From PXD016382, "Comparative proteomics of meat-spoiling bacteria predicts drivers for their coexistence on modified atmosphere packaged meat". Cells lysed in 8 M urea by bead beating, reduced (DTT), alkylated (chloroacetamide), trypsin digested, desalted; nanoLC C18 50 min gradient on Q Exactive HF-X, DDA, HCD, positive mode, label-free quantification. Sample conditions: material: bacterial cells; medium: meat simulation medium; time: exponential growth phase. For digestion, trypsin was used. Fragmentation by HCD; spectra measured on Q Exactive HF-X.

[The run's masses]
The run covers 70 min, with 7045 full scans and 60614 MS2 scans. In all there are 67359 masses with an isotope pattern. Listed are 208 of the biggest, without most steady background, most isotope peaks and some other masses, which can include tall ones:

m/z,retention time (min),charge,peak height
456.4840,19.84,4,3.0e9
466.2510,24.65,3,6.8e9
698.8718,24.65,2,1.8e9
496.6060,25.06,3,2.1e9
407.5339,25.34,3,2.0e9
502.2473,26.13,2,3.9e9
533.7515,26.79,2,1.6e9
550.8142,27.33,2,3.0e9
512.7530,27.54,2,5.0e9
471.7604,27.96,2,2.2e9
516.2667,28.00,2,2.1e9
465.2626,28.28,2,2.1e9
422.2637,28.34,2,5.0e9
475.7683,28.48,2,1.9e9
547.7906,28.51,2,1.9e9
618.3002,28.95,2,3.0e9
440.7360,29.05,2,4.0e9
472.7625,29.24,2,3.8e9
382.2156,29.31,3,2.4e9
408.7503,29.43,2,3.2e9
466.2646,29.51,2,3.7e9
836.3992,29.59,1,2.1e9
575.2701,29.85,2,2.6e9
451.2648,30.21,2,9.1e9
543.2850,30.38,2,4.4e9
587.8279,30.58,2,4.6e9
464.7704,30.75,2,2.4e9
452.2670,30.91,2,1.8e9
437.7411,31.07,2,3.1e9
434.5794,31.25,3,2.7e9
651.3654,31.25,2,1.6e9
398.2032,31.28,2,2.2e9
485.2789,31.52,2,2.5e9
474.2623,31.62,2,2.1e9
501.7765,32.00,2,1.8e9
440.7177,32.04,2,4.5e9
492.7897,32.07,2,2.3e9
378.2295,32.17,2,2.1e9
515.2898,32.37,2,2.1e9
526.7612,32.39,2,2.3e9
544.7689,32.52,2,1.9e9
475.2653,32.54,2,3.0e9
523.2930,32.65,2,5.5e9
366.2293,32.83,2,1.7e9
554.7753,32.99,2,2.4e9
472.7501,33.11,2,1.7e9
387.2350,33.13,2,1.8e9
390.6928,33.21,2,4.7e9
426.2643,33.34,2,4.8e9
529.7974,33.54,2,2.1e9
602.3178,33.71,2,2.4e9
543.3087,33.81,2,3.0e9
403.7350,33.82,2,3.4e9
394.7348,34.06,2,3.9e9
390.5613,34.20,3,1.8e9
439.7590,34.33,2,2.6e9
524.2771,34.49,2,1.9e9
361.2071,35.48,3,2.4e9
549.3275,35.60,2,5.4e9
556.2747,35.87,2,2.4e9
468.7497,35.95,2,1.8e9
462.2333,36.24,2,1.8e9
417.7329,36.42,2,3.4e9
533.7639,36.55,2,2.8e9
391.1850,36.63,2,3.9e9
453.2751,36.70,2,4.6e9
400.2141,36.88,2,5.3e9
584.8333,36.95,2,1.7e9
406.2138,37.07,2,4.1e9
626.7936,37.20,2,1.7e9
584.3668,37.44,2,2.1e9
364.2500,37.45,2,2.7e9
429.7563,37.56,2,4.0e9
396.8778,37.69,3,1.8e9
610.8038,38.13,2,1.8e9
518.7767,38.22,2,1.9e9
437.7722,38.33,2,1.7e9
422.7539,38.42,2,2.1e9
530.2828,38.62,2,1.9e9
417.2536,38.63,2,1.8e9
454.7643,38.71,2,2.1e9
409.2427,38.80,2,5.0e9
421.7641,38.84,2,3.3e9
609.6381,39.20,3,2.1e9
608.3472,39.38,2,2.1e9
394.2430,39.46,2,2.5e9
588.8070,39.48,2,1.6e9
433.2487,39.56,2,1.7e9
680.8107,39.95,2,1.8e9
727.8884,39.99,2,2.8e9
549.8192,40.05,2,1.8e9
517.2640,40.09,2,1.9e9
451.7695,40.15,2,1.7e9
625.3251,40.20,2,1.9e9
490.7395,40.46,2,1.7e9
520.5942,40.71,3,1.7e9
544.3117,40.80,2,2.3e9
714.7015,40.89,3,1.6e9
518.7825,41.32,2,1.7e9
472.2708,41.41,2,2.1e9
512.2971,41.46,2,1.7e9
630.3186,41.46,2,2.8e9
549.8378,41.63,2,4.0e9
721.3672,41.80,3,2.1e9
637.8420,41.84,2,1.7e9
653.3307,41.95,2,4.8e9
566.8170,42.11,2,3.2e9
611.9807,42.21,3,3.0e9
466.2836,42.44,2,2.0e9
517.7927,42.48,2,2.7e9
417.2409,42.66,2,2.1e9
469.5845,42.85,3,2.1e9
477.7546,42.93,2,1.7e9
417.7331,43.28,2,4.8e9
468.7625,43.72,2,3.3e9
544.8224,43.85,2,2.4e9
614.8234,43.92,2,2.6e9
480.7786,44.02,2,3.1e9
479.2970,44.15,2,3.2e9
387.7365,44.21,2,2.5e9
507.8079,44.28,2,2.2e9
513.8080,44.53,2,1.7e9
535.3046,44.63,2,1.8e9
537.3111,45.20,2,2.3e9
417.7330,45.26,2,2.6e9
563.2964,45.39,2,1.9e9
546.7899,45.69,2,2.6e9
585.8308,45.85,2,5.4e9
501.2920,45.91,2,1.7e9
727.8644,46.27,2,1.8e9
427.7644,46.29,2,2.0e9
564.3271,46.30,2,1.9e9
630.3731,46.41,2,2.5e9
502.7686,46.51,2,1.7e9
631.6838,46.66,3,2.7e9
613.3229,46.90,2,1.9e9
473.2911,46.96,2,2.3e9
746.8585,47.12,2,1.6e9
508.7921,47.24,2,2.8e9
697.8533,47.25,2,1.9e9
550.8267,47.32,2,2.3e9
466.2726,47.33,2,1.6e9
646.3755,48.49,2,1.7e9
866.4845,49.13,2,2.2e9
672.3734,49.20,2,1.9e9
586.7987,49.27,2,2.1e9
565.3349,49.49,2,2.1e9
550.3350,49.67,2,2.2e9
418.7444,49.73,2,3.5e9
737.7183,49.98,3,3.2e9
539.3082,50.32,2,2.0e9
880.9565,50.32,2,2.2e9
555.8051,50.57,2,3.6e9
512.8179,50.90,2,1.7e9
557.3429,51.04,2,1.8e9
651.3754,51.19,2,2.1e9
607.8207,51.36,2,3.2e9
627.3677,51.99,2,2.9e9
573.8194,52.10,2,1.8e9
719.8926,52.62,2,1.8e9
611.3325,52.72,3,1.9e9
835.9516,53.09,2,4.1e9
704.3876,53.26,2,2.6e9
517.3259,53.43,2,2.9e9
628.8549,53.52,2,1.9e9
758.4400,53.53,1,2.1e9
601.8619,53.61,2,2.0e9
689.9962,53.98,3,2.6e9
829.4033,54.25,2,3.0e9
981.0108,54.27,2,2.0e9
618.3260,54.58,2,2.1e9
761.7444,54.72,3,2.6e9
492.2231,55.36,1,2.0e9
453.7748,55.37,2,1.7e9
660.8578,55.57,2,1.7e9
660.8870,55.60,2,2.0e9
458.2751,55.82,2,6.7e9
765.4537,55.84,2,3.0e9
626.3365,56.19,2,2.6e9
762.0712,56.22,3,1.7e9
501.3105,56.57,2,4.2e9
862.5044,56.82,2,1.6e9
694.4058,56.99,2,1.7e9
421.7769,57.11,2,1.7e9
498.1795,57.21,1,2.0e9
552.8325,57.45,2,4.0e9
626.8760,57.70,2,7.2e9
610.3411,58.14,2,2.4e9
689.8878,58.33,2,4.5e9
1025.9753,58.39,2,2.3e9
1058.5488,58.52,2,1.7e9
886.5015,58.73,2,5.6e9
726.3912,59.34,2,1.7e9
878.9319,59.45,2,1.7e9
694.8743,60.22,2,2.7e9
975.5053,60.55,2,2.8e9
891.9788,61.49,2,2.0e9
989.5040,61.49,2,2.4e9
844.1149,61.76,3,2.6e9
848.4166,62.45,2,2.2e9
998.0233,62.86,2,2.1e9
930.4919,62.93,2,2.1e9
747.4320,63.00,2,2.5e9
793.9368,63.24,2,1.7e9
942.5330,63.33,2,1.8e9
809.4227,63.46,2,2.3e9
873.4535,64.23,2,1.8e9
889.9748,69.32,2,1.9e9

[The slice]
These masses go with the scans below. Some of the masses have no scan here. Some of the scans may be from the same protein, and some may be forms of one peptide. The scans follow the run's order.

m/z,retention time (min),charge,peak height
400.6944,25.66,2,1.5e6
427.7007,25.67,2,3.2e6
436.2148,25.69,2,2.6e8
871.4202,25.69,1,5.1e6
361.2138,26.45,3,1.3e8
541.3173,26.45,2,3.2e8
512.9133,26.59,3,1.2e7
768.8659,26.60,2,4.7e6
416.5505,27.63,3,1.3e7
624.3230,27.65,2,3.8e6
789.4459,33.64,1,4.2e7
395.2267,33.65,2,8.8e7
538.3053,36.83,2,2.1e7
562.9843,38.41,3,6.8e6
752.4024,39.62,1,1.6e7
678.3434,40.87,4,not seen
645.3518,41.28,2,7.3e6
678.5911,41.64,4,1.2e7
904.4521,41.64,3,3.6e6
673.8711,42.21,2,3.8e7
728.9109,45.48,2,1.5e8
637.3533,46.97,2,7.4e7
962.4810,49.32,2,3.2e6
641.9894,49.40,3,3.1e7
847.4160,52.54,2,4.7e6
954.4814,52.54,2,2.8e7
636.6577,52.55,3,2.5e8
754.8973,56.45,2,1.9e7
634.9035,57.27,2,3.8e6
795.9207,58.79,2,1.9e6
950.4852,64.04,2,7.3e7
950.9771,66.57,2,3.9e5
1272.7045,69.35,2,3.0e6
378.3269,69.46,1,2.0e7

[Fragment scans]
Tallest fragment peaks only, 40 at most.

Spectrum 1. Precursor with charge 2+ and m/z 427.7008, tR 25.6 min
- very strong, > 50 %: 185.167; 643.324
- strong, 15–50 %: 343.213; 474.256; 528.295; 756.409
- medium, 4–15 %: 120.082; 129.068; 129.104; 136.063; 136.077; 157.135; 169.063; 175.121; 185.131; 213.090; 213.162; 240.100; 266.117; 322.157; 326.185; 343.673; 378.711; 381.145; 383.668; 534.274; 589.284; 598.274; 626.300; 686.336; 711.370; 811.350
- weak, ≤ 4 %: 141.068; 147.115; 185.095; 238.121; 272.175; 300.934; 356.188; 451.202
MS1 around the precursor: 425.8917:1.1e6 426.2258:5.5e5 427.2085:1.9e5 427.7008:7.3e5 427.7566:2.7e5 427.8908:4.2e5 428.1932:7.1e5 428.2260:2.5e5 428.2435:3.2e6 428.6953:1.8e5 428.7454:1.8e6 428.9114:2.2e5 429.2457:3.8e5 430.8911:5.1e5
Assigned peaks:
  175.12 y1 +R
  343.21 y3 +PA
  474.26 y4 +M
  589.28 y5 +D
  686.34 y6 +P
  343.67 y6++
  169.06 b2 +AN(-nh3)
  266.12 b3 +P
  381.15 b4 +D
  326.19 y3-NH3
  383.67 y7-NH3++
  141.07 a2
  238.12 a3
Suggested sequence: AN(-nh3)PDMPAR (0.75) / none of these (0.25)

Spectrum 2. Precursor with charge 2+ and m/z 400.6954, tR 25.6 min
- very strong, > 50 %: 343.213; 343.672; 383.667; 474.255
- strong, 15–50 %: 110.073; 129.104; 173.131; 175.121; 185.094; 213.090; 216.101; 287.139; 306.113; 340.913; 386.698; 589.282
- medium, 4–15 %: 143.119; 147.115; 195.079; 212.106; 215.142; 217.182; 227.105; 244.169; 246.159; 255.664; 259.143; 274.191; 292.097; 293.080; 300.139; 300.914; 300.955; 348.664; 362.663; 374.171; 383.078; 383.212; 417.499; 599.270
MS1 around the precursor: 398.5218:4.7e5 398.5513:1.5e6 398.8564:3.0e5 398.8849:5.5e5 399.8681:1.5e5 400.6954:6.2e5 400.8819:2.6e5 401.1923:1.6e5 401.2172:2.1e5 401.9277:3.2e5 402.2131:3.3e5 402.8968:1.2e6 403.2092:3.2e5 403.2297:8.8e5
Assigned peaks:
  175.12 y1 +R
  246.16 y2 +A
  343.21 y3 +P
  474.26 y4 +M
  589.28 y5 +D
  343.67 y6++ +P
  212.11 b2 +NP
  195.08 b2-NH3
  300.14 internal-MPA
Suggested sequence: NPDMPAR (0.99)

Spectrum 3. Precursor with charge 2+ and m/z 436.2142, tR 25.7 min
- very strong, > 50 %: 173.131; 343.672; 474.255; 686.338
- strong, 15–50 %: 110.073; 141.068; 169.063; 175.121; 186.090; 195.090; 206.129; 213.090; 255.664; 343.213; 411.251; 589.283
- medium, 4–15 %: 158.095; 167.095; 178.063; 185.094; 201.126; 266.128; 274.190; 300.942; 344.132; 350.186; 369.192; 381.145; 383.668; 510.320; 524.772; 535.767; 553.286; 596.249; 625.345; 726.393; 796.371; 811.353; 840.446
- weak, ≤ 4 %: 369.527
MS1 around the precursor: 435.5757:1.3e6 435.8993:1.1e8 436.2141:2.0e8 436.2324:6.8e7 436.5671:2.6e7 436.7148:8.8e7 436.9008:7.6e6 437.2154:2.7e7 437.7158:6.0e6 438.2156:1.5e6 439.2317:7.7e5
Relative to scan 2, the neutral mass is about 71.04 Da heavier. The two peak together, so the shorter may have broken off the longer in the ion source. Recurring here: scan 2's y1, y3, y4, y5 and y6++.
Assigned peaks:
  175.12 y1 +R
  343.21 y3 +PA
  474.26 y4 +M
  589.28 y5 +D
  686.34 y6 +P
  343.67 y6++
  186.09 b2 +AN
  169.06 b2-NH3
  381.15 b4-NH3
  158.10 a2
  185.09 internal-PD-CO
  213.09 internal-PD
  344.13 internal-PDM
Suggested sequence: ANPDMPAR (0.99)
Probably mixed in: SIGHANTDVHVR (3+), giving b2 201.13, y2 274.19, y3 411.25, y4 510.32, y5 625.35, y6 726.39, b8 796.37, y7 840.45

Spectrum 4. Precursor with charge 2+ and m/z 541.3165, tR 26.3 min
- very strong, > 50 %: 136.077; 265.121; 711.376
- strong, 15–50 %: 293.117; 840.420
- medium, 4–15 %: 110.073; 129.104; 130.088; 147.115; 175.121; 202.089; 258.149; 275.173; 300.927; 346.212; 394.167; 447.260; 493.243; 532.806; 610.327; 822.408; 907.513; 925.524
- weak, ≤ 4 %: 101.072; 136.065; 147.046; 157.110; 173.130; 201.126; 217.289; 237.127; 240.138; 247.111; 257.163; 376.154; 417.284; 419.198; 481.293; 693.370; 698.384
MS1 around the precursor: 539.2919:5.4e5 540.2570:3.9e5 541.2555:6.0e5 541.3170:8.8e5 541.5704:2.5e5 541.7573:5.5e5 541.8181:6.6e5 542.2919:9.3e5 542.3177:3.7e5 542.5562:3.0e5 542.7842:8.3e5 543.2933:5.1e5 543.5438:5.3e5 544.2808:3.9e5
Assigned peaks:
  175.12 y1 +R
  925.52 y9
  481.29 b5
  907.51 b9
  157.11 y1-H2O
  532.81 prec-NH3++
Suggested sequence: RGPVAPVTER (0.90)

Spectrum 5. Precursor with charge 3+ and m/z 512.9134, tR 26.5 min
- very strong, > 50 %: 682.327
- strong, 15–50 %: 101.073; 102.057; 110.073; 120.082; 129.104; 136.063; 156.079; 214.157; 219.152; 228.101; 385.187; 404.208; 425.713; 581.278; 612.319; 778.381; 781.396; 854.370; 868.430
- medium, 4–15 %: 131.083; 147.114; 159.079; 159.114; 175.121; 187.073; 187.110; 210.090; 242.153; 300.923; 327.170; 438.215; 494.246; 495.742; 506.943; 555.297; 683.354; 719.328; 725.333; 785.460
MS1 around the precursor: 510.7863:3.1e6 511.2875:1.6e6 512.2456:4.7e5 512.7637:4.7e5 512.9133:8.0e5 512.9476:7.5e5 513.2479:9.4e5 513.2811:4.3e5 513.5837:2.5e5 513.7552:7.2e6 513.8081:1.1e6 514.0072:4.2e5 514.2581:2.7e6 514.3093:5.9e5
Assigned peaks:
  156.08 y1 +H
  385.19 y3 +TQ
  555.30 y5 +GI
  612.32 y6 +G
  683.35 y7 +A
  438.22 b4
  725.33 b7 +TEG
  854.37 b8 +E
  682.33 b14-H2O++
  101.07 Imm-Q
  102.06 Imm-E
  110.07 Imm-H
Suggested sequence: NSHVTEGEAGGITQH (0.99)

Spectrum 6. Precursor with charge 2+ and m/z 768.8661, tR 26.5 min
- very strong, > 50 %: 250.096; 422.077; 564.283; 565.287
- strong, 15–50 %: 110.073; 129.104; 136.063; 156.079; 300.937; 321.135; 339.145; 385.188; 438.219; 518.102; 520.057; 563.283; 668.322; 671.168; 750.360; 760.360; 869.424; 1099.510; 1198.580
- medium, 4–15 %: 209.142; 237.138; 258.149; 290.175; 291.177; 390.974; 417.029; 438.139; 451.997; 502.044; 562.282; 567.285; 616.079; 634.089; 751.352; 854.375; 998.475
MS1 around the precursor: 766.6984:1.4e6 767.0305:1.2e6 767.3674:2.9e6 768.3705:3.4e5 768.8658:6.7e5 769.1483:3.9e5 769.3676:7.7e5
Same neutral mass as scan 5, at another charge and at about the same time. Shared peaks include that scan's b4, b8, y1 and y3.
Assigned peaks:
  156.08 y1 +H
  385.19 y3 +TQ
  869.42 y9
  998.48 y10 +E
  1099.51 y11 +T
  1198.58 y12 +V
  668.32 y13++ +H
  339.15 b3 +NSH
  438.22 b4 +V
  854.38 b8
  321.14 b3-H2O
  760.36 prec-NH3++
  110.07 Imm-H
Suggested sequence: NSHVTEGEAGGITQH (0.99)

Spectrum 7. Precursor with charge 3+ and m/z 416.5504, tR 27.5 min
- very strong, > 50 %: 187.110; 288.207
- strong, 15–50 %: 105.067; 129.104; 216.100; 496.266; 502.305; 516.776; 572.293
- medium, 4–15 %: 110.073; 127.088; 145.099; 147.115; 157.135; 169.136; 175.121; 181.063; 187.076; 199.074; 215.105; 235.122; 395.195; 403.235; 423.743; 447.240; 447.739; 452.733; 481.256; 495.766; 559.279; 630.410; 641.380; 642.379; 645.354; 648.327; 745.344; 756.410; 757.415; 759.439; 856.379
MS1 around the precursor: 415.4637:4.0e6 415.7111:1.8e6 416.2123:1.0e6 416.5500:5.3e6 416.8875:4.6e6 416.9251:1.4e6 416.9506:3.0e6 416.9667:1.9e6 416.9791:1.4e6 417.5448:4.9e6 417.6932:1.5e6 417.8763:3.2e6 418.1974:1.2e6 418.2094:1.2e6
Assigned peaks:
  175.12 y1 +R
  288.21 y2 +I
  403.24 y3 +D
  502.31 y4 +V
  759.44 y6 +EK
  423.74 y7++ +S
  481.26 y8++ +D
  516.78 y9++ +A
  216.10 b2 +SQ
  572.29 y10-NH3++
  199.07 b2-NH3
Suggested sequence: SQADSEKVDIR (0.99)

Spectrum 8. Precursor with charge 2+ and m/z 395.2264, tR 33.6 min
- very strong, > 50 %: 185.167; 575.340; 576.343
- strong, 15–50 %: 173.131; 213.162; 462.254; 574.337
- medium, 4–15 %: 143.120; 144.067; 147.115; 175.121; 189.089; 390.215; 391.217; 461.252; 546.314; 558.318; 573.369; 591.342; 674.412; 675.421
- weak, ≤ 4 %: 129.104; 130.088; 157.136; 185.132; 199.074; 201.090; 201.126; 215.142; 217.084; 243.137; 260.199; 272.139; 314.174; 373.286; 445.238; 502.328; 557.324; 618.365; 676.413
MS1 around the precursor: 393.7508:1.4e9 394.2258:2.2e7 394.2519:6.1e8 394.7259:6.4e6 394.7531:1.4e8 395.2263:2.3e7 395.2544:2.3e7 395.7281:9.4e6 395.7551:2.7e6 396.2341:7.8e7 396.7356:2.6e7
Assigned peaks:
  147.12 y1 +K
  260.20 y2 +I
  373.29 y3 +I
  502.33 y4 +E
  573.37 y5 +A
  674.41 y6 +T
  217.08 b2 +DT
  129.10 y1-H2O
  130.09 y1-NH3
  199.07 b2-H2O
  189.09 a2
Suggested sequence: DTAEIIK (0.90)

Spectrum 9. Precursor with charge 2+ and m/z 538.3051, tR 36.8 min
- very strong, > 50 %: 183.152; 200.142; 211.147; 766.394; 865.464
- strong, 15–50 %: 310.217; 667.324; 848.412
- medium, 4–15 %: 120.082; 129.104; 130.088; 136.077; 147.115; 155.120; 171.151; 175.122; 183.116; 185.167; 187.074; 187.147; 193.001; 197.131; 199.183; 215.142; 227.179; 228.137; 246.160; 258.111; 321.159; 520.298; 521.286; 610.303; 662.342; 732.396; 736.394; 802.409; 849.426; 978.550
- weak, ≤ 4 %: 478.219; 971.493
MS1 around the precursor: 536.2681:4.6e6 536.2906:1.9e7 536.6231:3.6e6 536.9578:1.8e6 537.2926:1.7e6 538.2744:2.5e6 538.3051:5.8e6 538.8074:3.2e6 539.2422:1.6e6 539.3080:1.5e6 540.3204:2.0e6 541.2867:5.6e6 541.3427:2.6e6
Assigned peaks:
  175.12 y1 +R
  610.30 y5
  667.32 y6 +G
  766.39 y7 +V
  865.46 y8 +V
  978.55 y9 +I
  211.15 b2 +PI
  310.22 b3 +V
  183.15 a2
  136.08 Imm-Y
Suggested sequence: PIVVGNTYGR (0.99)

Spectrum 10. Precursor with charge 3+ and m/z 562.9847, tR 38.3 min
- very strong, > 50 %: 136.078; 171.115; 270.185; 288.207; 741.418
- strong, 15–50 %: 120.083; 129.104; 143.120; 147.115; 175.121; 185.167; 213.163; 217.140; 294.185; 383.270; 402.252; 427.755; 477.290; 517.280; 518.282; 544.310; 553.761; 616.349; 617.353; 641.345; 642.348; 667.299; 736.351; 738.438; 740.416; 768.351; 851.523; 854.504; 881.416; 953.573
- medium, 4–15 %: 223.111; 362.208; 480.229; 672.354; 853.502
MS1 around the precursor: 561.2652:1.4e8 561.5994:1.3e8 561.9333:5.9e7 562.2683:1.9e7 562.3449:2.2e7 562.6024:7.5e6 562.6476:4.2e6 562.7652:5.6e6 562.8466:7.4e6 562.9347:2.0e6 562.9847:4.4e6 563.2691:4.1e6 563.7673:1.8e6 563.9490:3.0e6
Assigned peaks:
  175.12 y1 +R
  480.23 y4 +GTM(ox)
  736.35 y6 +QQ
  738.44 b8
  851.52 b9 +L
  672.35 y6-CH4SO
Suggested sequence: GRGPVATVLVQQGTM(ox)R via the M+1 peak (0.80) / none of these (0.20)

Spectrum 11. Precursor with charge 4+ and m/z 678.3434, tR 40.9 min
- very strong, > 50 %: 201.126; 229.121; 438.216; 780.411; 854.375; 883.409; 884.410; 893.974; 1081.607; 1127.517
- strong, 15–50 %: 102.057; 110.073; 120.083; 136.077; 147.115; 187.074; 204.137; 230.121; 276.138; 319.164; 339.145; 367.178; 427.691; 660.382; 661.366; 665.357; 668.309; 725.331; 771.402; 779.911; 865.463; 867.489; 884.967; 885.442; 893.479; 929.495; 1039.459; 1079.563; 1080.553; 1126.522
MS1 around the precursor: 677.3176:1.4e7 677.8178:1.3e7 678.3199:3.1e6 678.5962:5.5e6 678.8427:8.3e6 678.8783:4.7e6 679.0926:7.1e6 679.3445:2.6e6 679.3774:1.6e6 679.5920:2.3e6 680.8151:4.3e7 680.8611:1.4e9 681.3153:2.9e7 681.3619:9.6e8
Compared with scan 5, this peptide measures about 1173.63 Da heavier. Recurring here: scan 5's b4, b7 and b8.
Assigned peaks:
  147.12 y1 +K
  204.14 y2 +G
  660.38 y6
  1079.56 y10
  665.36 y12++ +HI
  779.91 y14++ +TQ
  893.48 y17++ +GGI
  339.15 b3 +NSH
  438.22 b4 +V
  668.31 b6 +TE
  725.33 b7 +G
  854.38 b8 +E
  427.69 b8++
  1039.46 b11 +AGG
  884.97 y17-NH3++
  187.07 internal-EG
  201.13 internal-VT
  367.18 internal-TQH
  102.06 Imm-E
  110.07 Imm-H
  136.08 Imm-Y
  780.41 y14++ isotope
  893.97 y17++ isotope
Suggested sequence: NSHVTEGEAGGITQHIGAYQTQLNGK (0.90)

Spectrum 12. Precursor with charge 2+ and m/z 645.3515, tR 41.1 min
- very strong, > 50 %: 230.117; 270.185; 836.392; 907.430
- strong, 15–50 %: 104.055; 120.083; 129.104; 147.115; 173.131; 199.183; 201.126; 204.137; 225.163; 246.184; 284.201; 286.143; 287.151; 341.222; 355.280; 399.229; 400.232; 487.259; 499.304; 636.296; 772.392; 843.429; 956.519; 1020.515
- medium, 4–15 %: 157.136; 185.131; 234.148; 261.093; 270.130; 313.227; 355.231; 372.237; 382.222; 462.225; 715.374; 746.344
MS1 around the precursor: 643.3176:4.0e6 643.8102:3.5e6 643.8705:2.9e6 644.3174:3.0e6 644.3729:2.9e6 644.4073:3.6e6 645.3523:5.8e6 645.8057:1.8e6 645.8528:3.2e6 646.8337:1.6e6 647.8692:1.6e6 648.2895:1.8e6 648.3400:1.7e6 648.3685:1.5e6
Assigned peaks:
  147.12 y1 +K
  204.14 y2 +G
  462.23 y4 +EE
  836.39 y8
  907.43 y9 +A
  1020.52 y10 +I
  270.19 b3 +VGI
  715.37 y7-CH4SO
  772.39 y8-CH4SO
  843.43 y9-CH4SO
  956.52 y10-CH4SO
  129.10 a2
  284.20 internal-GII
  104.06 Imm-M
Suggested sequence: VGIIAGAM(ox)VEEGK (0.99)

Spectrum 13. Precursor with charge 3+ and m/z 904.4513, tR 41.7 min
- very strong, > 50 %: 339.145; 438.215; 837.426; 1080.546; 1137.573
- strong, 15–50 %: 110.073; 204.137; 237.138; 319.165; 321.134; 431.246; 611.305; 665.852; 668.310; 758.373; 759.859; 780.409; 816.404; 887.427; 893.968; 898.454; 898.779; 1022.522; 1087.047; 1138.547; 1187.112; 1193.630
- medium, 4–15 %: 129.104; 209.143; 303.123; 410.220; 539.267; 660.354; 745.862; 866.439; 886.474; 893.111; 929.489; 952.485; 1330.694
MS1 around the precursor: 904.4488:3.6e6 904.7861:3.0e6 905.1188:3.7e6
Compared with scan 11, this peptide measures about 0.99 Da heavier. Recurring here: that scan's b3, b4, b6 and y2. Moved by the same mass, divided by the ion's charge: that scan's y10 to 1080.55, y12++ to 665.85, y14++ to 780.41, y17++ to 893.97.
Assigned peaks:
  204.14 y2 +GK
  319.17 y3 +N(deam)
  952.49 y8
  1080.55 y10 +GA
  1193.63 y11 +I
  1330.69 y12 +H
  665.85 y12++
  780.41 y14++ +TQ
  893.97 y17++ +GGI
  929.49 y18++ +A
  1022.52 y20++ +GE
  1087.05 y21++ +E
  1137.57 y22++ +T
  1187.11 y23++ +V
  837.43 y24+++ +H
  866.44 y25+++ +S
  339.15 b3 +NSH
  438.22 b4 +V
  539.27 b5 +T
  668.31 b6 +E
  759.86 b15++
  816.40 b16++ +I
  129.10 y1-H2O
  321.13 b3-H2O
  410.22 a4
  898.45 prec-H2O+++
  898.78 prec-NH3+++
  209.14 internal-HV-CO
  237.14 internal-HV
  110.07 Imm-H
Suggested sequence: NSHVTEGEAGGITQHIGAYQTQLN(deam)GK (0.99)

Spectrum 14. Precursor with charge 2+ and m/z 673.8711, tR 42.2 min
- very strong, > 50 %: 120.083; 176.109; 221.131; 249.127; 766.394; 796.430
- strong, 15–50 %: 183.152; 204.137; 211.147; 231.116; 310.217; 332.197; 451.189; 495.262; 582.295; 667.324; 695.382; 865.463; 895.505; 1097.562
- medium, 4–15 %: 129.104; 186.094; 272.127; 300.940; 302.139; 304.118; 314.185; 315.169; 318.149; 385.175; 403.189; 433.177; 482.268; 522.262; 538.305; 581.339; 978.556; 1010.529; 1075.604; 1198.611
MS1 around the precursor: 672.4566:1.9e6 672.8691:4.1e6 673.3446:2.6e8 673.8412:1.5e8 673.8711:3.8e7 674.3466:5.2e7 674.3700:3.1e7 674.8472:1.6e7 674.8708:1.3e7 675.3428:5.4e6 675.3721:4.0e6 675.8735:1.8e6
Compared with scan 9, this peptide measures about 271.13 Da heavier. Recurring here: scan 9's y6, y7, y8 and y9. Shifted by that mass: that scan's b2 to 482.27 (b5 here), b3 to 581.34 (b6 here).
Assigned peaks:
  667.32 y6
  766.39 y7 +V
  865.46 y8 +V
  978.56 y9 +I
  1075.60 y10 +P
  538.31 y10++
  272.13 b3 +VGD
  482.27 b5 +PI
  581.34 b6 +V
  129.10 a2
  310.22 internal-PIV
Suggested sequence: VGDPIVVGNTYGR (0.90)
Probably mixed in: FTSDVTLSYQGK (2+), giving y2 204.14, b2 249.13, y3 332.20, b4 451.19, y4 495.26, y5 582.30, y6 695.38, y7 796.43, y8 895.51, y9 1010.53, y10 1097.56, y11 1198.61

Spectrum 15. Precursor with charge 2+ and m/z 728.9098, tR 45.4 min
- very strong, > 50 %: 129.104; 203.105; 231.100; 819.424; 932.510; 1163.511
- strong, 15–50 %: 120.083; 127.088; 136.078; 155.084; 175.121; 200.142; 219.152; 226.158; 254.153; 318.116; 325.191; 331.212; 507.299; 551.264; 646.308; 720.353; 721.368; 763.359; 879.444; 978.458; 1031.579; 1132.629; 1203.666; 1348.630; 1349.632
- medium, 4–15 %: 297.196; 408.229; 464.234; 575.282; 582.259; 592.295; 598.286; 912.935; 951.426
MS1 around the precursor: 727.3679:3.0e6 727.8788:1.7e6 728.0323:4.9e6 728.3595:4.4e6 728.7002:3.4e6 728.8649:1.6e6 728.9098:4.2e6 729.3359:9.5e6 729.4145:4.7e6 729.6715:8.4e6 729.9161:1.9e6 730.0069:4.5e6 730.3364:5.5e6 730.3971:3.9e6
Assigned peaks:
  175.12 y1 +R
  464.23 y4 +GTM
  592.30 y5 +Q
  720.35 y6 +Q
  819.42 y7 +V
  932.51 y8 +L
  1031.58 y9 +V
  1132.63 y10 +T
  1203.67 y11 +A
  155.08 b2 +GP
  254.15 b3 +V
  325.19 b4 +A
  408.23 b5-H2O
  507.30 b6-H2O
  127.09 a2
  226.16 a3
  297.20 a4
Suggested sequence: GPVATVLVQQGTMR (0.99)

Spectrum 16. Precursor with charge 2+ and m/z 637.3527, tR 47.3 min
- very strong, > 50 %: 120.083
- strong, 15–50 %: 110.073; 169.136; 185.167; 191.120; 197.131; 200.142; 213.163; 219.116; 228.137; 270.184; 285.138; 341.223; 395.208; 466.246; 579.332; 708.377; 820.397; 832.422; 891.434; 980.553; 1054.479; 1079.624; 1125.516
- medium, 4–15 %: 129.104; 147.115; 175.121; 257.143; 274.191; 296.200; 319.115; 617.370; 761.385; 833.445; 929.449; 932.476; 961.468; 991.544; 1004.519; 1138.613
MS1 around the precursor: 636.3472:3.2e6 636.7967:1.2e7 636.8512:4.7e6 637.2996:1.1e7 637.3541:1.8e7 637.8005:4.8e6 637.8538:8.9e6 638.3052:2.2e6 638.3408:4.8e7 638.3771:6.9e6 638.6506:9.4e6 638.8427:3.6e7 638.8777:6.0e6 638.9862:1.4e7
Against scan 12, the neutral mass is about 16.00 Da lighter. Shared peaks include scan 12's b3 and y1. Shifted by that mass: scan 12's y8 to 820.40, y9 to 891.43, y10 to 1004.52.
Assigned peaks:
  147.12 y1 +K
  820.40 y8
  891.43 y9 +A
  1004.52 y10 +I
  270.18 b3 +VGI
  129.10 a2
Suggested sequence: VGIIAGAMVEEGK (0.90)

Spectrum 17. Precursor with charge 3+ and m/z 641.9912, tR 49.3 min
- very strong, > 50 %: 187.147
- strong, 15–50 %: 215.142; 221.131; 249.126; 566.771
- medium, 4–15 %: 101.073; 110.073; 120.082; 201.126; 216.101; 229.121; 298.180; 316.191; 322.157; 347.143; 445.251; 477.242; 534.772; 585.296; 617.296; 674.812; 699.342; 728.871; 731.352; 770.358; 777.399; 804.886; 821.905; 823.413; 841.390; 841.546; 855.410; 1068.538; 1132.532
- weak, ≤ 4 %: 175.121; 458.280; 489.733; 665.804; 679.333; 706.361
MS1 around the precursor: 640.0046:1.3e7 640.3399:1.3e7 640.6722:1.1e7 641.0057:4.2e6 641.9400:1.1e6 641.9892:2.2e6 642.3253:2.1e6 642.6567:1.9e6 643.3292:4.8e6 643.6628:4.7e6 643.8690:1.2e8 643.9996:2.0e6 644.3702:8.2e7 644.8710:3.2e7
Assigned peaks:
  175.12 y1 +R
  322.16 y2 +M(ox)
  770.36 y6
  841.39 y7 +A
  489.73 y8++ +H
  1132.53 y10 +PG
  566.77 y10++
  617.30 y11++ +T
  674.81 y12++ +D
  731.35 y13++ +L
  804.89 y14++ +F
  855.41 y15++ +T
  215.14 b2 +TI
  316.19 b3 +T
  706.36 y6-CH4SO
  777.40 y7-CH4SO
  1068.54 y10-CH4SO
  534.77 y10-CH4SO++
  585.30 y11-CH4SO++
  665.80 y12-H2O++
  823.41 y15-CH4SO++
  298.18 b3-H2O
  445.25 b4-H2O
  187.15 a2
  201.13 internal-LD-CO
  221.13 internal-TF-CO
  229.12 internal-LD
  249.13 internal-TF
  477.24 internal-TFLD
  110.07 Imm-H
  120.08 Imm-F
Suggested sequence: TITFLDTPGHAAFTEM(ox)R (0.99)

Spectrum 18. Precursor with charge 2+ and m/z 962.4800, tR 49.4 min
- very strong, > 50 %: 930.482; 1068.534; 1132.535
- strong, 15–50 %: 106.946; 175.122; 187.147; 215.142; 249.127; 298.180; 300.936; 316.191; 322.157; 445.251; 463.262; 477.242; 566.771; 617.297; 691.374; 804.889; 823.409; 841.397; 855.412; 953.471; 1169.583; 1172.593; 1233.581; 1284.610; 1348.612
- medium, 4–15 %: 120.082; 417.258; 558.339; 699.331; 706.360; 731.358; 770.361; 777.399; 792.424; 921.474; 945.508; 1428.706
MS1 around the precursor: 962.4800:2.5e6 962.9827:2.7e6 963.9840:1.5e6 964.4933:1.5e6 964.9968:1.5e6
Same neutral mass as scan 17, in a different charge state and at about the same time. Recurring here: that scan's y6, y7, y10, y10++, y11++, y13++, y14++ and y15++.
Assigned peaks:
  175.12 y1 +R
  322.16 y2 +M(ox)
  770.36 y6
  841.40 y7 +A
  1132.54 y10 +PGH
  566.77 y10++
  1233.58 y11 +T
  617.30 y11++
  1348.61 y12 +D
  731.36 y13++ +L
  804.89 y14++ +F
  855.41 y15++ +T
  215.14 b2 +TI
  316.19 b3 +T
  463.26 b4 +F
  691.37 b6 +LD
  792.42 b7 +T
  706.36 y6-CH4SO
  777.40 y7-CH4SO
  1068.53 y10-CH4SO
  1169.58 y11-CH4SO
  1284.61 y12-CH4SO
  823.41 y15-CH4SO++
  298.18 b3-H2O
  445.25 b4-H2O
  558.34 b5-H2O
  187.15 a2
  930.48 prec-CH4SO++
  953.47 prec-H2O++
  249.13 internal-TF
  477.24 internal-TFLD
  120.08 Imm-F
Suggested sequence: TITFLDTPGHAAFTEM(ox)R (0.99)

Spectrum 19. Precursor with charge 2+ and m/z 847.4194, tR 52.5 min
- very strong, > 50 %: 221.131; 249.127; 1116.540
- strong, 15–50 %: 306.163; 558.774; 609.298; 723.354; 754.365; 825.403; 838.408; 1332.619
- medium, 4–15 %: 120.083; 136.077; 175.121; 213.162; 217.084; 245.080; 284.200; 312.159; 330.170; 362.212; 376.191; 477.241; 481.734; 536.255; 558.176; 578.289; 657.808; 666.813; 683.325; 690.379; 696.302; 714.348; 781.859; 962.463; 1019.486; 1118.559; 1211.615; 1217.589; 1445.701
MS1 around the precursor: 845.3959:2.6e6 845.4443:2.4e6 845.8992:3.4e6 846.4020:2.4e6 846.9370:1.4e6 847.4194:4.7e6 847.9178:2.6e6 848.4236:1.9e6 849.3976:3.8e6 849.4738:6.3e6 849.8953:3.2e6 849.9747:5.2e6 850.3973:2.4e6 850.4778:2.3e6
Assigned peaks:
  175.12 y1 +R
  306.16 y2 +M
  536.26 y4 +TE
  683.33 y5 +F
  754.37 y6 +A
  825.40 y7 +A
  962.46 y8 +H
  481.73 y8++
  1019.49 y9 +G
  1116.54 y10 +P
  558.77 y10++
  1217.59 y11 +T
  609.30 y11++
  1332.62 y12 +D
  666.81 y12++
  1445.70 y13 +L
  723.35 y13++
  249.13 b2 +TF
  362.21 b3 +L
  477.24 b4 +D
  578.29 b5 +T
  657.81 y12-H2O++
  714.35 b7-H2O
  221.13 a2
  838.41 prec-H2O++
  217.08 internal-DT
  312.16 internal-LDT-H2O
  330.17 internal-LDT
  376.19 internal-FLD
  120.08 Imm-F
Suggested sequence: TFLDTPGHAAFTEMR (0.99)

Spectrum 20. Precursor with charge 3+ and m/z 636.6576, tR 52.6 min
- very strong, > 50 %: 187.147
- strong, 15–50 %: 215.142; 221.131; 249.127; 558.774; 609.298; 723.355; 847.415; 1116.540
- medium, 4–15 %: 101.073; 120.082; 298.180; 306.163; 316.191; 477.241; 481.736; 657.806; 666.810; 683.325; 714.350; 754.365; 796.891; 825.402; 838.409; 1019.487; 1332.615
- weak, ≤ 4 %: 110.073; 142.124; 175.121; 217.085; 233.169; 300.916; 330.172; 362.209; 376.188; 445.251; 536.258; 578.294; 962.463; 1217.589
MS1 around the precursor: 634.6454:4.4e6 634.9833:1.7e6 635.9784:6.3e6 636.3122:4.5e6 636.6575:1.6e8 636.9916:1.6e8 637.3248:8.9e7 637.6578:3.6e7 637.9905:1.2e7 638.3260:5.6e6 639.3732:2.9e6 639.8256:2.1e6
Relative to scan 18, this peptide measures about 15.99 Da lighter. Shared peaks include scan 18's b2, b3 and y1. Shifted by that mass, divided by the ion's charge: scan 18's y2 to 306.16, y6 to 754.37, y7 to 825.40, y10 to 1116.54, y10++ to 558.77.
Assigned peaks:
  175.12 y1 +R
  306.16 y2 +M
  536.26 y4 +TE
  683.33 y5 +F
  754.37 y6 +A
  825.40 y7 +A
  962.46 y8 +H
  481.74 y8++
  1019.49 y9 +G
  1116.54 y10 +P
  558.77 y10++
  1217.59 y11 +T
  609.30 y11++
  1332.62 y12 +D
  666.81 y12++
  723.36 y13++ +L
  796.89 y14++ +F
  847.42 y15++ +T
  215.14 b2 +TI
  316.19 b3 +T
  657.81 y12-H2O++
  714.35 y13-H2O++
  838.41 y15-H2O++
  298.18 b3-H2O
  445.25 b4-H2O
  187.15 a2
  217.09 internal-DT
  221.13 internal-TF-CO
  249.13 internal-TF
  330.17 internal-LDT
  362.21 internal-ITF
  477.24 internal-TFLD
  110.07 Imm-H
  120.08 Imm-F
Suggested sequence: TITFLDTPGHAAFTEMR (0.99)

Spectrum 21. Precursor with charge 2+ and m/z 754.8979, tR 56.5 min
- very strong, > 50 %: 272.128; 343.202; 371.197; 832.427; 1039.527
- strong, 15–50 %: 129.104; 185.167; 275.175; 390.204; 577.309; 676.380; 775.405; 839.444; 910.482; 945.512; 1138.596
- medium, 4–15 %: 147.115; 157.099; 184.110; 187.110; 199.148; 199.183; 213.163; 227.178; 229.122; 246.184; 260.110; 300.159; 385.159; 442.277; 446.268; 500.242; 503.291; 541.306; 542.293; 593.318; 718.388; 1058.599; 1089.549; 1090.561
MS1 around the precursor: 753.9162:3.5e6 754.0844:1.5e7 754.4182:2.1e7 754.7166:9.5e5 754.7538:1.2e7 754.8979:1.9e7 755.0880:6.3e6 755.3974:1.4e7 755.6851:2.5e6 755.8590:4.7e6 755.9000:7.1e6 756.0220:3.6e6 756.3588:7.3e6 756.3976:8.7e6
Assigned peaks:
  147.12 y1 +K
  246.18 y2 +V
  446.27 y4 +AE
  577.31 y5 +M
  676.38 y6 +V
  839.44 y7 +Y
  910.48 y8 +A
  1039.53 y9 +E
  1138.60 y10 +V
  157.10 b2 +VG
  272.13 b3 +D
  371.20 b4 +V
  129.10 a2
  343.20 a4
  199.15 internal-VV
  229.12 internal-VE
  300.16 internal-VEA
Suggested sequence: VGDVVEAYVMAEVK (0.99)
Probably mixed in: QMAAFKPDTVILLGGGSALDAGK (3+), giving b2 260.11, y3 275.18, y4 390.20, y5 503.29, y8 718.39, y9 775.41, y10 832.43, y11 945.51, y12 1058.60, b10 1089.55

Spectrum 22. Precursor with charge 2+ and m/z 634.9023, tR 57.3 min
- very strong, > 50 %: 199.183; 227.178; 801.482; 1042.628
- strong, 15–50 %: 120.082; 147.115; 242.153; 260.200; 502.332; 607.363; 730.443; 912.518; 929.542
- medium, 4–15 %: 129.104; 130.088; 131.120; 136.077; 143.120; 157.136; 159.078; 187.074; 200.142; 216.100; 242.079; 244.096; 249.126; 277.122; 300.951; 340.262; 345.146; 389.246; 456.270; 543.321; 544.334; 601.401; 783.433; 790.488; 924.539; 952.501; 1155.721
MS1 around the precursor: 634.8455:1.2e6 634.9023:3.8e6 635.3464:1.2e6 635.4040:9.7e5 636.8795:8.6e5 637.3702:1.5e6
Assigned peaks:
  147.12 y1 +K
  260.20 y2 +L
  389.25 y3 +E
  502.33 y4 +L
  601.40 y5 +V
  730.44 y6 +E
  801.48 y7 +A
  929.54 y8 +Q
  1042.63 y9 +L
  1155.72 y10 +L
  227.18 b2 +IL
  340.26 b3 +L
  129.10 y1-H2O
  130.09 y1-NH3
  912.52 y8-NH3
  456.27 y8-H2O++
  199.18 a2
  242.15 internal-LQ
Suggested sequence: ILLQAEVLELK (0.99)

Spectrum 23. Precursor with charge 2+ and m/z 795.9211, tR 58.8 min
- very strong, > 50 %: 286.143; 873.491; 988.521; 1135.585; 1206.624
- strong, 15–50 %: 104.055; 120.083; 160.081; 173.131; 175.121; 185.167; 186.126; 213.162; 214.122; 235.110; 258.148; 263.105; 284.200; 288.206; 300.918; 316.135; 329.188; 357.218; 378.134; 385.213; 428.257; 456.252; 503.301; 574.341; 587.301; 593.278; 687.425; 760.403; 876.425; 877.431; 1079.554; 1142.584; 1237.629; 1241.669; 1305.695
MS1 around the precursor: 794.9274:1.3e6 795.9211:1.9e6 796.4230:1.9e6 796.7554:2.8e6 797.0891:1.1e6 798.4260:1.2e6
Assigned peaks:
  175.12 y1 +R
  503.30 y4 +SLQ
  574.34 y5 +A
  687.43 y6 +I
  873.49 y8 +GE
  988.52 y9 +D
  1135.59 y10 +F
  1206.62 y11 +A
  1305.70 y12 +V
  286.14 b3 +DGI
  385.21 b4 +V
  456.25 b5 +A
  258.15 a3
  357.22 a4
  428.26 a5
  185.17 internal-IV-CO
  213.16 internal-IV
  235.11 internal-FD-CO
  263.11 internal-FD
  284.20 internal-IVA
  329.19 internal-SLQ
  120.08 Imm-F
Suggested sequence: DGIVAFDGEIASLQR (0.99)

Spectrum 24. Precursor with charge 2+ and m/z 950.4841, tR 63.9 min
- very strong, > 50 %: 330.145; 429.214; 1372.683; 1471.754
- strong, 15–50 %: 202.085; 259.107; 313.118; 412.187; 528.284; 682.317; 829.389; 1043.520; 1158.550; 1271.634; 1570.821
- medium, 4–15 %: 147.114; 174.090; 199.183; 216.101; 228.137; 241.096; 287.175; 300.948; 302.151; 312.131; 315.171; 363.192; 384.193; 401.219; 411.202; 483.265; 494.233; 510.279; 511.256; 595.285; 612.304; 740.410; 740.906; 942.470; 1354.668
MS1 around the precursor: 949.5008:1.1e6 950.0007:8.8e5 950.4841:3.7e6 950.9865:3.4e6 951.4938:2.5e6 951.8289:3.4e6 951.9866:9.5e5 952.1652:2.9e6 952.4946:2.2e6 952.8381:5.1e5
Assigned peaks:
  147.11 y1 +K
  363.19 y3 +SE
  494.23 y4 +M
  595.29 y5 +T
  682.32 y6 +S
  829.39 y7 +F
  942.47 y8 +L
  1043.52 y9 +T
  1158.55 y10 +D
  1271.63 y11 +L
  1372.68 y12 +T
  1471.75 y13 +V
  1570.82 y14 +V
  202.09 b2 +NS
  259.11 b3 +G
  330.15 b4 +A
  429.21 b5 +V
  528.28 b6 +V
  1354.67 y12-H2O
  241.10 b3-H2O
  312.13 b4-H2O
  313.12 b4-NH3
  411.20 b5-H2O
  412.19 b5-NH3
  510.28 b6-H2O
  511.26 b6-NH3
  612.30 b7-NH3
  174.09 a2
  302.15 a4
  401.22 a5
  216.10 internal-SGA
  228.14 internal-GAV
  315.17 internal-SGAV
Suggested sequence: NSGAVVTLDTLFSTMSEK (0.99)

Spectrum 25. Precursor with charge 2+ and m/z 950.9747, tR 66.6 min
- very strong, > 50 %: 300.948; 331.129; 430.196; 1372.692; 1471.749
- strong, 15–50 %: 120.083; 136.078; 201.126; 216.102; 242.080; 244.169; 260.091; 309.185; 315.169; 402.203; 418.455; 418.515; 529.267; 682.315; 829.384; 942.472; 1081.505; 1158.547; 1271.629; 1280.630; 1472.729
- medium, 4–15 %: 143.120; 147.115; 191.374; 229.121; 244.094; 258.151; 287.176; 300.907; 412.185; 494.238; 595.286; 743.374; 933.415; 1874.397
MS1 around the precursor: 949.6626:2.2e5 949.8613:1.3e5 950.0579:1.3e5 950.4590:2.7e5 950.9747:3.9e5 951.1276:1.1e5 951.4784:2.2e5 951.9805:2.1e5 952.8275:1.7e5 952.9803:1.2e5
Against scan 24, this peptide measures about 0.98 Da heavier. Recurring here: that scan's y5, y6, y7, y8, y10, y11, y12 and y13. Moved by the same mass: scan 24's b3 to 260.09, b4 to 331.13, b5 to 430.20, b6 to 529.27.
Assigned peaks:
  147.12 y1 +K
  494.24 y4 +MSE
  595.29 y5 +T
  682.32 y6 +S
  829.38 y7 +F
  942.47 y8 +L
  1158.55 y10 +DT
  1271.63 y11 +L
  1372.69 y12 +T
  1471.75 y13 +V
  260.09 b3 +N(deam)SG
  331.13 b4 +A
  430.20 b5 +V
  529.27 b6 +V
  242.08 b3-H2O
  412.19 b5-H2O
  402.20 a5
  201.13 internal-VT
  216.10 internal-SGA
  229.12 internal-LD
  315.17 internal-SGAV
  120.08 Imm-F
Suggested sequence: N(deam)SGAVVTLDTLFSTMSEK (0.98)

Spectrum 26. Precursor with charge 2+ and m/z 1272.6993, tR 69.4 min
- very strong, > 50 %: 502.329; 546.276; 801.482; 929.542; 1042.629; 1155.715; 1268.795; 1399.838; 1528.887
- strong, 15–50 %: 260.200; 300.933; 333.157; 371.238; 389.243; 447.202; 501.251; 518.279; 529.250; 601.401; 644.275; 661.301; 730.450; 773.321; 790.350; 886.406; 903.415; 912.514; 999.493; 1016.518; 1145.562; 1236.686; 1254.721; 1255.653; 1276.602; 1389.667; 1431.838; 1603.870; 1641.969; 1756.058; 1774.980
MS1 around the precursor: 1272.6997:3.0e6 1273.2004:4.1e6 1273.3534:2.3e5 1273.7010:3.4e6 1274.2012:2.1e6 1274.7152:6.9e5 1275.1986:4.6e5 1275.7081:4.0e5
Against scan 22, this peptide measures about 1275.59 Da heavier. Recurring here: that scan's y3, y4, y5, y6, y7, y8, y9 and y10.
Assigned peaks:
  260.20 y2 +LK
  389.24 y3 +E
  502.33 y4 +L
  601.40 y5 +V
  730.45 y6 +E
  801.48 y7 +A
  929.54 y8 +Q
  1042.63 y9 +L
  1155.72 y10 +L
  1268.80 y11 +I
  1399.84 y12 +M
  1528.89 y13 +E
  1641.97 y14 +L
  333.16 b3 +FGQ
  447.20 b4 +N
  546.28 b5 +V
  661.30 b6 +D
  790.35 b7 +E
  1016.52 b9 +LL
  1145.56 b10 +E
  1276.60 b11 +M
  371.24 y3-H2O
  912.51 y8-NH3
  529.25 b5-NH3
  644.28 b6-NH3
  773.32 b7-NH3
  886.41 b8-NH3
  999.49 b9-NH3
  518.28 a5
Suggested sequence: FGQNVDELLEMILLQAEVLELK (0.99)

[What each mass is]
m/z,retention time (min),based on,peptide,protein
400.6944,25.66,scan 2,NPDMPAR,infB
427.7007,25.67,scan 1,AN(-nh3)PDMPAR (uncertain),"infB, if the peptide is right"
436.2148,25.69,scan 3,ANPDMPAR,infB
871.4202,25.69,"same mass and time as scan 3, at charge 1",ANPDMPAR,infB
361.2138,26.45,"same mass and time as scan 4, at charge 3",RGPVAPVTER,infB
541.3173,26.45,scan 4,RGPVAPVTER,infB
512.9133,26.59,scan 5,NSHVTEGEAGGITQH,infB
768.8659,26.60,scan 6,NSHVTEGEAGGITQH,infB
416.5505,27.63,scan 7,SQADSEKVDIR,infB
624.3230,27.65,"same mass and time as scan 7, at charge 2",SQADSEKVDIR,infB
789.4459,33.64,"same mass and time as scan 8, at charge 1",DTAEIIK,infB
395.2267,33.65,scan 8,DTAEIIK,infB
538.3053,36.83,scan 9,PIVVGNTYGR,infB
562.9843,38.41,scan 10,GRGPVATVLVQQGTM(ox)R via the M+1 peak (uncertain),"infB, if the peptide is right"
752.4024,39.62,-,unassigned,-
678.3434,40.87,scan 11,NSHVTEGEAGGITQHIGAYQTQLNGK,infB
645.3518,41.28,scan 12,VGIIAGAM(ox)VEEGK,infB
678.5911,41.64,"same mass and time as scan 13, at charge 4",NSHVTEGEAGGITQHIGAYQTQLN(deam)GK,infB
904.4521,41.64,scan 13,NSHVTEGEAGGITQHIGAYQTQLN(deam)GK,infB
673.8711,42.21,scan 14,VGDPIVVGNTYGR,infB
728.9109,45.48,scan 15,GPVATVLVQQGTMR,infB
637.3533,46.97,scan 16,VGIIAGAMVEEGK,infB
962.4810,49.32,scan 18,TITFLDTPGHAAFTEM(ox)R,infB
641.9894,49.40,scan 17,TITFLDTPGHAAFTEM(ox)R,infB
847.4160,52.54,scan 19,TFLDTPGHAAFTEMR,infB
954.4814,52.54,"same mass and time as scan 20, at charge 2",TITFLDTPGHAAFTEMR,infB
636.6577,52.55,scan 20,TITFLDTPGHAAFTEMR,infB
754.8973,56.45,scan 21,VGDVVEAYVMAEVK,infB
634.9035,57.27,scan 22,ILLQAEVLELK,infB
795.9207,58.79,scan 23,DGIVAFDGEIASLQR,infB
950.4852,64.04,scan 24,NSGAVVTLDTLFSTMSEK,infB
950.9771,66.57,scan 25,N(deam)SGAVVTLDTLFSTMSEK,infB
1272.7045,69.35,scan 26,FGQNVDELLEMILLQAEVLELK,infB
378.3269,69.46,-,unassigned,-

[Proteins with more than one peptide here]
- Scans 2, 3, 4, 5, 6, 7, 8, 9, 11, 12, 13, 14, 15, 16, 17, 18, 19, 20, 21, 22, 23, 24, 25 and 26: 18 peptides of Translation initiation factor IF-2 (infB, A0A9Q3SXT9). These scans cover residues 237-246, 273-279, 361-403, 485-514, 527-553, 615-632, 704-714, 757-769, 781-795 and 821-834 of its 836 residues. Scans 1 and 10 may belong here too.